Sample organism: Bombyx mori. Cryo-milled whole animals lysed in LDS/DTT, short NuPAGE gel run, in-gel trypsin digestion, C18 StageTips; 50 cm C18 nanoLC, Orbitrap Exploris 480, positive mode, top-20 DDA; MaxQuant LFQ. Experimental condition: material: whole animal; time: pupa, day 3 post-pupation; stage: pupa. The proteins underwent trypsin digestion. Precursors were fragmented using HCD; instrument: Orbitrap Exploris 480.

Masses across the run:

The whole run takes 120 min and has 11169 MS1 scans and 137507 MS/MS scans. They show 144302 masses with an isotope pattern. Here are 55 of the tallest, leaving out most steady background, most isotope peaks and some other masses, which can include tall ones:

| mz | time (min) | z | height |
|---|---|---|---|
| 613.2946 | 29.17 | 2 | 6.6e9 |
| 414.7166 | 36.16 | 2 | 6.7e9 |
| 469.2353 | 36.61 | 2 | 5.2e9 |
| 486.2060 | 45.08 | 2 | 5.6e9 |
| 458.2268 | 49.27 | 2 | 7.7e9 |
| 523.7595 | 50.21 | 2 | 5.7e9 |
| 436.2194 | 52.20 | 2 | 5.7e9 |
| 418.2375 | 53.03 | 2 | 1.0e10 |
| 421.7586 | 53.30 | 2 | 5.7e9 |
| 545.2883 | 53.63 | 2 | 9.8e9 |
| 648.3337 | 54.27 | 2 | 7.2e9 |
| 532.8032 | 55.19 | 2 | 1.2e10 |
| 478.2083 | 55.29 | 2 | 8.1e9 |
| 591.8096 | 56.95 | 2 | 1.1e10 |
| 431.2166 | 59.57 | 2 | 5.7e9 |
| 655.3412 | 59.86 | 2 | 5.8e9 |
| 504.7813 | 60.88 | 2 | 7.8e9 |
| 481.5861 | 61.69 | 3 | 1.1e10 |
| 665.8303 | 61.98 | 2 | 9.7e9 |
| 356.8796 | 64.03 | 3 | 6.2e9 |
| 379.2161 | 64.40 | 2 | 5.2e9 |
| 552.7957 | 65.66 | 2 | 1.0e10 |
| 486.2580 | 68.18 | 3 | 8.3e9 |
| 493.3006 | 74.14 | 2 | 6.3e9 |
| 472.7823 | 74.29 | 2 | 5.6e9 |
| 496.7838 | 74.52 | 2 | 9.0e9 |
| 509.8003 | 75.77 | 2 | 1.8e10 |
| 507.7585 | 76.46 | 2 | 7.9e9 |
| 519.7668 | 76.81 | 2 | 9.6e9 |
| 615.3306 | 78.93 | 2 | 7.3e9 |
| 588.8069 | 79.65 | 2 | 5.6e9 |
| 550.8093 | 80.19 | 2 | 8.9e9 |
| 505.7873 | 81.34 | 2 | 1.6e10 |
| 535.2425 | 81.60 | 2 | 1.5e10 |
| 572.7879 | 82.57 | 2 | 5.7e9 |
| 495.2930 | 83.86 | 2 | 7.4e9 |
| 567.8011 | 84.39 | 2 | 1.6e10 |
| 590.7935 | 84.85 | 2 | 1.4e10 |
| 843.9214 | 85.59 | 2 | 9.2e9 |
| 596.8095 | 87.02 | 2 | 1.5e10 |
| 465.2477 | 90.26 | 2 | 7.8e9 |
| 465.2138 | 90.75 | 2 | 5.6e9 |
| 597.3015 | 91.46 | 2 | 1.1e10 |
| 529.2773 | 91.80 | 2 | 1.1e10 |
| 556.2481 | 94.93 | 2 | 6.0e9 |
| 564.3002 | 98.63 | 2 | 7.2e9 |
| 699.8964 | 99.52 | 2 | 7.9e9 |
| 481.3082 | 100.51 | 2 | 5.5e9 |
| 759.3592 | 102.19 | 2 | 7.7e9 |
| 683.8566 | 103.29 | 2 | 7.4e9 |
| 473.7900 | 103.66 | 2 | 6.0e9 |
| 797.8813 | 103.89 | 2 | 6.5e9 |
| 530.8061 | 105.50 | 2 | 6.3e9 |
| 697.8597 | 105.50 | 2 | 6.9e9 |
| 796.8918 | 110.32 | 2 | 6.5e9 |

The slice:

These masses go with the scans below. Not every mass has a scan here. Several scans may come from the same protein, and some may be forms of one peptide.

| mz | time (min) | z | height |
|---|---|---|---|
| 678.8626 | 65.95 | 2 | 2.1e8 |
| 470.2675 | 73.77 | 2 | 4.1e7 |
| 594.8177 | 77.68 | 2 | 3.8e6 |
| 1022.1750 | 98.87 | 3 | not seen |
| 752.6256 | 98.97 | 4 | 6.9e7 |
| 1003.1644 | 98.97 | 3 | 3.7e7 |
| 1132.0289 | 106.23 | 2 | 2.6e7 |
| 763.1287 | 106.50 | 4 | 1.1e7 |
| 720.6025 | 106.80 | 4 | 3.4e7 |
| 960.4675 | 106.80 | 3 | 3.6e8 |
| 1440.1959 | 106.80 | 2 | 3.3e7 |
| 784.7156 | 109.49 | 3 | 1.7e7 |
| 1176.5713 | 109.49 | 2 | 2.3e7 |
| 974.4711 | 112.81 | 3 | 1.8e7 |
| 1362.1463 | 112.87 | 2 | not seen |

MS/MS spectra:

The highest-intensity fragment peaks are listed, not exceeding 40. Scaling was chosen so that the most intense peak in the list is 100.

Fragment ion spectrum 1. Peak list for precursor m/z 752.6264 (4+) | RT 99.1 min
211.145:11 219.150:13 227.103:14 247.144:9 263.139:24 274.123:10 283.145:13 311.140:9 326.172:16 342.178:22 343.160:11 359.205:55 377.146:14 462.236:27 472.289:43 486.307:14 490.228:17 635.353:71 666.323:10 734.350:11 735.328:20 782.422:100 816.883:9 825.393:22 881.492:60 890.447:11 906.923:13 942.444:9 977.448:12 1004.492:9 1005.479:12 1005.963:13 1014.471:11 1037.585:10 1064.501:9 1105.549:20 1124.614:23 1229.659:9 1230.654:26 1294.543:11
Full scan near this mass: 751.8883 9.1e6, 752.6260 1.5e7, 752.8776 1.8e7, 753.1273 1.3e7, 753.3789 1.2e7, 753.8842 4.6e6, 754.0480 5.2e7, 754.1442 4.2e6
Annotated peaks: 211.15 [internal-LP], 219.15 [internal-VF-CO], 227.10 [internal-PE], 247.14 [internal-VF], 283.15 [internal-FY-CO], 311.14 [internal-FY], 342.18 [y3-NH3], 359.21 [y3], 462.24 [internal-LNAY], 472.29 [y4], 635.35 [y5], 666.32 [b11++], 782.42 [y6], 816.88 [b14-NH3++], 825.39 [b14++], 881.49 [y7], 890.45 [b7], 906.92 [b15++], 942.44 [b16++], 977.45 [b17-NH3++], 1004.49 [b8], 1005.96 [b18-NH3++], 1014.47 [b18++], 1037.59 [y9], 1105.55 [b9], 1124.61 [y10]
Plausible peptides: {"KYHLNAYNTPEFGNYASGVVFYLPSR": "99%"}

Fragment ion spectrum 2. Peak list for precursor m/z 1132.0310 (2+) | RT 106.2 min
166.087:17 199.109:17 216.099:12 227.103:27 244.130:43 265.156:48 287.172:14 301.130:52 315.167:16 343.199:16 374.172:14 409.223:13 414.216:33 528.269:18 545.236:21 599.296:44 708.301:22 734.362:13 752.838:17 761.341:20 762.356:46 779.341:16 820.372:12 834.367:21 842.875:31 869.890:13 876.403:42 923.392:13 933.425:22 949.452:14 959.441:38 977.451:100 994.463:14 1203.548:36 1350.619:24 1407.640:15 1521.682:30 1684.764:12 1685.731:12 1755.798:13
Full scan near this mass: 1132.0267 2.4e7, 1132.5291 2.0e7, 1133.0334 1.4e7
Annotated peaks: 166.09 [y1], 199.11 [internal-TP], 216.10 [internal-NT], 227.10 [internal-PE], 244.13 [internal-SGV], 265.16 [y2], 301.13 [b2], 315.17 [internal-ASGV], 343.20 [internal-SGVV], 374.17 [internal-PEF], 414.22 [b3], 545.24 [internal-PEFGN], 599.30 [b5], 708.30 [internal-PEFGNY], 734.36 [a6], 752.84 [b13-NH3++], 761.34 [b13++], 762.36 [b6], 834.37 [b14-NH3++], 842.88 [b14++], 869.89 [b15-NH3++], 876.40 [b7], 949.45 [a8], 959.44 [b8-H2O], 977.45 [b8], 1203.55 [b10], 1350.62 [b11], 1407.64 [b12], 1521.68 [b13], 1755.80 [b15]
Plausible peptides: {"YHLNAYNTPEFGNYASGVVF": "99%"}

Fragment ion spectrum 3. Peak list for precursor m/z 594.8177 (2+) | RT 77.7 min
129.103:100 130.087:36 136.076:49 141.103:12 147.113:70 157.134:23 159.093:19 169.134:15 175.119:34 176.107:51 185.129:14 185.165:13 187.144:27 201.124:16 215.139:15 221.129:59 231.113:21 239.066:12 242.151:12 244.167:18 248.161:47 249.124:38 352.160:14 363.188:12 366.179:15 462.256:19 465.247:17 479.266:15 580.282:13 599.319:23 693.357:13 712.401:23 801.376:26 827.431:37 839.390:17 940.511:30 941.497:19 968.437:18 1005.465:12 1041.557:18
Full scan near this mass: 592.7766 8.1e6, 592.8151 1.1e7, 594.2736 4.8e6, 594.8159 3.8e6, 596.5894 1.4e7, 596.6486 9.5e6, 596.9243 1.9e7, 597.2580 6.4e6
Annotated peaks: 129.10 [y1-H2O], 130.09 [y1-NH3], 147.11 [y1], 187.14 [internal-TL-CO], 215.14 [internal-TL], 221.13 [a2], 231.11 [b2-H2O], 248.16 [y2], 249.12 [b2], 352.16 [internal-HVN(deam)], 363.19 [y3], 366.18 [internal-DLH], 462.26 [y4], 465.25 [internal-DLHV], 599.32 [y5], 712.40 [y6], 827.43 [y7], 940.51 [y8], 1041.56 [y9]
Plausible peptides: {"FTLDLHVN(deam)TK": "99%"}

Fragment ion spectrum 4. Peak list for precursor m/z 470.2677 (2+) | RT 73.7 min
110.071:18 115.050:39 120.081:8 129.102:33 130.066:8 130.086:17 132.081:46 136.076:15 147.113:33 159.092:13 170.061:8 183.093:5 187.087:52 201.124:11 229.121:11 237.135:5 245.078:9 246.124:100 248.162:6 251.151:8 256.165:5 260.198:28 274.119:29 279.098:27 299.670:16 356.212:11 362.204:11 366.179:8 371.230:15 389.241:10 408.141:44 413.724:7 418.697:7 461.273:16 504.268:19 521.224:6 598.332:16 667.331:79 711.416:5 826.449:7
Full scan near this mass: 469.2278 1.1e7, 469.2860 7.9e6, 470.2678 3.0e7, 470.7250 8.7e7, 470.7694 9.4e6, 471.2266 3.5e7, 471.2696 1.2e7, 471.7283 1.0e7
Annotated peaks: 110.07 [H immonium], 129.10 [y1-H2O], 130.09 [y1-NH3], 147.11 [y1], 201.12 [a2], 229.12 [b2], 248.16 [y2], 299.67 [y5++], 356.21 [y6++], 362.20 [y3], 366.18 [internal-DLH], 413.72 [y7++], 461.27 [y4], 598.33 [y5], 711.42 [y6], 826.45 [y7]
Plausible peptides: {"LDLHVNTK": "99%"}

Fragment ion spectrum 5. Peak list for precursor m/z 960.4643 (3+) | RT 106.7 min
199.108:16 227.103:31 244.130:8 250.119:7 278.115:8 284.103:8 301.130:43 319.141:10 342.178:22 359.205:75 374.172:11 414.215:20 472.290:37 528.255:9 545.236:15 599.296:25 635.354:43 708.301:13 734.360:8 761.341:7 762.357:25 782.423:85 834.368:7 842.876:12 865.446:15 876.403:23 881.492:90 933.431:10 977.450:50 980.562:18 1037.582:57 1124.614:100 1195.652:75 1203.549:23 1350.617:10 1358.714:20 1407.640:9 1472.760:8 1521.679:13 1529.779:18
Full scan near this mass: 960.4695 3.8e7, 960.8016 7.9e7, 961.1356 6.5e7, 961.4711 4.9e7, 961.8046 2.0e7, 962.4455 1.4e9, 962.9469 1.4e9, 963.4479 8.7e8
Relative to scan 1, this peptide measures about 128.11 Da lighter. Shared peaks include scan 1's y3, y4, y5, y6, y7, y9 and y10. Moved by the same mass, divided by the ion's charge: that scan's b7 to 762.36 (b6 here), b8 to 876.40 (b7 here), b9 to 977.45 (b8 here), b14++ to 761.34 (b13++ here), b15++ to 842.88 (b14++ here).
Annotated peaks: 199.11 [internal-TP], 227.10 [internal-PE], 244.13 [internal-SGV], 250.12 [internal-YN-CO], 278.12 [internal-YN], 301.13 [b2], 319.14 [internal-FGN], 342.18 [y3-NH3], 359.21 [y3], 374.17 [internal-PEF], 414.22 [b3], 472.29 [y4], 528.26 [b4], 545.24 [internal-PEFGN], 599.30 [b5], 635.35 [y5], 708.30 [internal-PEFGNY], 734.36 [a6], 761.34 [b13++], 762.36 [b6], 782.42 [y6], 834.37 [b14-NH3++], 842.88 [b14++], 876.40 [b7], 881.49 [y7], 977.45 [b8], 980.56 [y8], 1037.58 [y9], 1124.61 [y10], 1195.65 [y11], 1203.55 [b10], 1350.62 [b11], 1358.71 [y12], 1407.64 [b12], 1472.76 [y13], 1521.68 [b13], 1529.78 [y14]
Plausible peptides: {"YHLNAYNTPEFGNYASGVVFYLPSR": "99%"}

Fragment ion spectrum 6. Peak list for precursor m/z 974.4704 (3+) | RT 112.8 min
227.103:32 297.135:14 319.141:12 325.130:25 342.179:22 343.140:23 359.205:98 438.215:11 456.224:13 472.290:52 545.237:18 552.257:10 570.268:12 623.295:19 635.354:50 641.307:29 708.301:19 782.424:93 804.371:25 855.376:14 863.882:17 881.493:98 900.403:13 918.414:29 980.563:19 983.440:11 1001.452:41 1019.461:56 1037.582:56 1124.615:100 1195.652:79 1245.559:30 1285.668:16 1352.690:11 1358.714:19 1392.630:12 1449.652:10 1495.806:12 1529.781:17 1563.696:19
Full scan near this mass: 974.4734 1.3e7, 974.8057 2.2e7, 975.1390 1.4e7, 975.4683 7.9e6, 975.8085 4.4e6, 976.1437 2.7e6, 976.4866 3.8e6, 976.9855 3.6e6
Relative to scan 5, the neutral mass is about 42.02 Da heavier. Shared peaks include scan 5's y6, y7, y8, y9, y10, y11, y12 and y14. Shifted by that mass: that scan's b2 to 343.14, b3 to 456.22, b4 to 570.27, b5 to 641.31, b6 to 804.37.
Annotated peaks: 227.10 [internal-PE], 319.14 [internal-FGN], 325.13 [b2-H2O], 342.18 [y3-NH3], 343.14 [b2], 359.21 [y3], 438.22 [b3-H2O], 456.22 [b3], 472.29 [y4], 545.24 [internal-PEFGN], 552.26 [b4-H2O], 570.27 [b4], 623.30 [b5-H2O], 635.35 [y5], 641.31 [b5], 708.30 [internal-PEFGNY], 782.42 [y6], 804.37 [b6], 855.38 [b14-NH3++], 863.88 [b14++], 881.49 [y7], 900.40 [b7-H2O], 918.41 [b7], 980.56 [y8], 1001.45 [b8-H2O], 1019.46 [b8], 1037.58 [y9], 1124.62 [y10], 1195.65 [y11], 1245.56 [b10], 1358.71 [y12], 1392.63 [b11], 1449.65 [b12], 1529.78 [y14], 1563.70 [b13]
Plausible peptides: {"(ac)-YHLNAYNTPEFGNYASGVVFYLPSR": "80%"}

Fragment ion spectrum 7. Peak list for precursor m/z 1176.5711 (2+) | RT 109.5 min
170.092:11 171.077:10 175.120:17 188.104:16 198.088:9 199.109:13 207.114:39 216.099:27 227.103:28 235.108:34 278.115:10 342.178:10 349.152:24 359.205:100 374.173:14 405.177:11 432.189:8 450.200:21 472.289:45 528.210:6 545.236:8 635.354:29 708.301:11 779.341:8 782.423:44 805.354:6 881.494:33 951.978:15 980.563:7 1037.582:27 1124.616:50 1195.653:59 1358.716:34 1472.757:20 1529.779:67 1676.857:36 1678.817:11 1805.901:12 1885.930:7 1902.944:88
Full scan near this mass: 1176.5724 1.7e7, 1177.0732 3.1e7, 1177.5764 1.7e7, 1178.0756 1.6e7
Compared with scan 5, the neutral mass is about 527.24 Da lighter. The peaks in common include that scan's y7, y8, y9, y10, y11, y12, y13 and y14. Moved by the same mass: scan 5's b6 to 235.11 (b2 here), b7 to 349.15 (b3 here), b8 to 450.20 (b4 here).
Annotated peaks: 175.12 [y1], 188.10 [internal-NT-CO], 198.09 [internal-NT-H2O], 199.11 [internal-TP], 207.11 [a2], 216.10 [internal-NT], 227.10 [internal-PE], 235.11 [b2], 278.12 [internal-YN], 342.18 [y3-NH3], 349.15 [b3], 359.21 [y3], 374.17 [internal-PEF], 432.19 [b4-H2O], 450.20 [b4], 472.29 [y4], 545.24 [internal-PEFGN], 635.35 [y5], 708.30 [internal-PEFGNY], 782.42 [y6], 805.35 [b7-H2O], 881.49 [y7], 951.98 [y17++], 980.56 [y8], 1037.58 [y9], 1124.62 [y10], 1195.65 [y11], 1358.72 [y12], 1472.76 [y13], 1529.78 [y14], 1676.86 [y15], 1805.90 [y16], 1885.93 [y17-NH3], 1902.94 [y17]
Plausible peptides: {"AYNTPEFGNYASGVVFYLPSR": "99%"}

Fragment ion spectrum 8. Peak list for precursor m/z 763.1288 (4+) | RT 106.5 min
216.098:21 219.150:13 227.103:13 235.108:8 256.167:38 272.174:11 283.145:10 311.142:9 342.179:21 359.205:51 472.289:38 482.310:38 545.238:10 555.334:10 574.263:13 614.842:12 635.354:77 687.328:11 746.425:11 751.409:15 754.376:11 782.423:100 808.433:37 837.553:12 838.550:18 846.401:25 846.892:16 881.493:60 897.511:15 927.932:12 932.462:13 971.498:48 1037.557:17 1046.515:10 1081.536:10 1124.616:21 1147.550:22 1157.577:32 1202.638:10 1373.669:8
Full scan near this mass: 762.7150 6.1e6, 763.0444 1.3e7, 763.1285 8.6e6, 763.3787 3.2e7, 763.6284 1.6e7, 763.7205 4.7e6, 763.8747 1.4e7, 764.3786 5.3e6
Annotated peaks: 216.10 [internal-NT], 227.10 [internal-PE], 235.11 [internal-AY], 256.17 [internal-GVV], 283.15 [internal-FY-CO], 311.14 [internal-FY], 342.18 [y3-NH3], 359.21 [y3], 472.29 [y4], 545.24 [internal-PEFGN], 635.35 [y5], 687.33 [b11++], 782.42 [y6], 846.40 [b14++], 881.49 [y7], 927.93 [b15++], 932.46 [b7], 1046.52 [b8], 1124.62 [y10], 1147.55 [b9], 1373.67 [b11]
Plausible peptides: {"(ac)-KYHLNAYNTPEFGNYASGVVFYLPSR": "30%"}

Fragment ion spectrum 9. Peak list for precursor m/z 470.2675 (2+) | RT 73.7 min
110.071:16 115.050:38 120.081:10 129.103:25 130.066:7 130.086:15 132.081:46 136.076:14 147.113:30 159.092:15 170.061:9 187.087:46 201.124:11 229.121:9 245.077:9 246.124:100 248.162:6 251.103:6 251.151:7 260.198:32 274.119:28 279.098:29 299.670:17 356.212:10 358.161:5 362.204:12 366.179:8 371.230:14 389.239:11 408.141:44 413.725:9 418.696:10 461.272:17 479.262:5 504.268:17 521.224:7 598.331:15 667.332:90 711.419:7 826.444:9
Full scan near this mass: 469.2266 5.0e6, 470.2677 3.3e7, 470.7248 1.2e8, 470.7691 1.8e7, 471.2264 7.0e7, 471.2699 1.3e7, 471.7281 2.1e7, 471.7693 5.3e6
The same precursor as scan 4 and at about the same time. Recurring here: that scan's y3, y4, y5, y5++, y6, y6++, y7 and y7++.
Annotated peaks: 110.07 [H immonium], 129.10 [y1-H2O], 130.09 [y1-NH3], 147.11 [y1], 201.12 [a2], 229.12 [b2], 248.16 [y2], 299.67 [y5++], 356.21 [y6++], 362.20 [y3], 366.18 [internal-DLH], 413.73 [y7++], 461.27 [y4], 479.26 [b4], 598.33 [y5], 711.42 [y6], 826.44 [y7]
Plausible peptides: {"LDLHVNTK": "99%"}

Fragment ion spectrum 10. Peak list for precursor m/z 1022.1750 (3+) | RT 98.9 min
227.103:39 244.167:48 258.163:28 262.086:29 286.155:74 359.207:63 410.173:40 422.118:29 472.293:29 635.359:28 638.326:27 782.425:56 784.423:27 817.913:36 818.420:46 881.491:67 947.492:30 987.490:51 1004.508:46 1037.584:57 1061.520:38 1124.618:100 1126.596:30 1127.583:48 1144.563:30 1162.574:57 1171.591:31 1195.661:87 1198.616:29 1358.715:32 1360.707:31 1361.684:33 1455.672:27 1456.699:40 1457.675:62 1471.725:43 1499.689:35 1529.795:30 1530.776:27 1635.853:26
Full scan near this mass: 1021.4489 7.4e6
Annotated peaks: 227.10 [internal-PE], 359.21 [y3], 472.29 [y4], 635.36 [y5], 782.43 [y6], 784.42 [b6], 881.49 [y7], 947.49 [b7], 1037.58 [y9], 1061.52 [b8], 1124.62 [y10], 1144.56 [b9-H2O], 1162.57 [b9], 1195.66 [y11], 1358.72 [y12], 1529.80 [y14]
Plausible peptides: {"K(cam)YHLNAYNTPEFGNYASGVVFYLPSR": "40%", "KYH(cam)LNAYNTPEFGNYASGVVFYLPSR": "15%", "(cam)-KYHLNAYNTPEFGNYASGVVFYLPSR": "15%"}
Too few site-determining ions to place the modification firmly.

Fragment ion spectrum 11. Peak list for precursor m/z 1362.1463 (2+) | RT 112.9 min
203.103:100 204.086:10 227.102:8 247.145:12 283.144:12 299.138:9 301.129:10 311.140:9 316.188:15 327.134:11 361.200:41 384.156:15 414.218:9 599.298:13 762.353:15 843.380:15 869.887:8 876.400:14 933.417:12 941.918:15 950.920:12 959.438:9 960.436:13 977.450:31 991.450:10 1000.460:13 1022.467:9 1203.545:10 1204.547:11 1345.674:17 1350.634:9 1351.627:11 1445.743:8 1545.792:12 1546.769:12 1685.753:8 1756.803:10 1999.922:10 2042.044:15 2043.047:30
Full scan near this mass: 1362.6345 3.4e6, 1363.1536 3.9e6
Against scan 5, the neutral mass is about 156.09 Da lighter. The peaks in common include scan 5's b2, b3, b5, b6, b7, b8, b10 and b11. Shifted by that mass: scan 5's y4 to 316.19 (y3 here).
Annotated peaks: 203.10 [y2], 227.10 [internal-PE], 247.15 [internal-VF], 283.14 [internal-FY-CO], 301.13 [b2], 311.14 [internal-FY], 316.19 [y3], 414.22 [b3], 599.30 [b5], 762.35 [b6], 869.89 [b15-NH3++], 876.40 [b7], 941.92 [b17-NH3++], 959.44 [b8-H2O], 960.44 [b8-NH3], 977.45 [b8], 991.45 [b18-NH3++], 1203.55 [b10], 1204.55 [b21++], 1350.63 [b11], 1351.63 [b11 isotope]
Plausible peptides: {"YHLNAYNTPEFGNYASGVVFYLPS": "90%"}

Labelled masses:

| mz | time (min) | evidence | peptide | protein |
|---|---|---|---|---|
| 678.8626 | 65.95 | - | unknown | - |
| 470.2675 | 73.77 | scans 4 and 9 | LDLHVNTK | Apolipophorins (A0A8R2AHC4) |
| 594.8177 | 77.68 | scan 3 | FTLDLHVN(deam)TK | Apolipophorins (A0A8R2AHC4) |
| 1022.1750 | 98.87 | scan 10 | K(cam)YHLNAYNTPEFGNYASGVVFYLPSR (only a guess) | Apolipophorins (A0A8R2AHC4), if the peptide is right |
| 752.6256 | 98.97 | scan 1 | KYHLNAYNTPEFGNYASGVVFYLPSR | Apolipophorins (A0A8R2AHC4) |
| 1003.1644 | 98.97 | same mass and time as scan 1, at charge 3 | KYHLNAYNTPEFGNYASGVVFYLPSR | Apolipophorins (A0A8R2AHC4) |
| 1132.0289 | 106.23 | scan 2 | YHLNAYNTPEFGNYASGVVF | Apolipophorins (A0A8R2AHC4) |
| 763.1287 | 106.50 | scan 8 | (ac)-KYHLNAYNTPEFGNYASGVVFYLPSR (only a guess) | Apolipophorins (A0A8R2AHC4), if the peptide is right |
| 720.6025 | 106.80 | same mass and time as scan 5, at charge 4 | YHLNAYNTPEFGNYASGVVFYLPSR | Apolipophorins (A0A8R2AHC4) |
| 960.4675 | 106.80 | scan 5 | YHLNAYNTPEFGNYASGVVFYLPSR | Apolipophorins (A0A8R2AHC4) |
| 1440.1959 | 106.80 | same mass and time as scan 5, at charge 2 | YHLNAYNTPEFGNYASGVVFYLPSR | Apolipophorins (A0A8R2AHC4) |
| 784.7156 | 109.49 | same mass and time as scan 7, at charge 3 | AYNTPEFGNYASGVVFYLPSR | Apolipophorins (A0A8R2AHC4) |
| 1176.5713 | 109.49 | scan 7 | AYNTPEFGNYASGVVFYLPSR | Apolipophorins (A0A8R2AHC4) |
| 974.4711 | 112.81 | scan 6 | (ac)-YHLNAYNTPEFGNYASGVVFYLPSR (uncertain) | Apolipophorins (A0A8R2AHC4), if the peptide is right |
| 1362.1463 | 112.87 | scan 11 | YHLNAYNTPEFGNYASGVVFYLPS | Apolipophorins (A0A8R2AHC4) |

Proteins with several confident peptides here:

- Scans 1, 2, 3, 4, 5, 7, 9 and 11: 7 peptides of Apolipophorins (A0A8R2AHC4). These scans cover residues 2116-2125 and 2128-2153 of its 3317 residues. Scans 6, 8 and 10 may belong here too.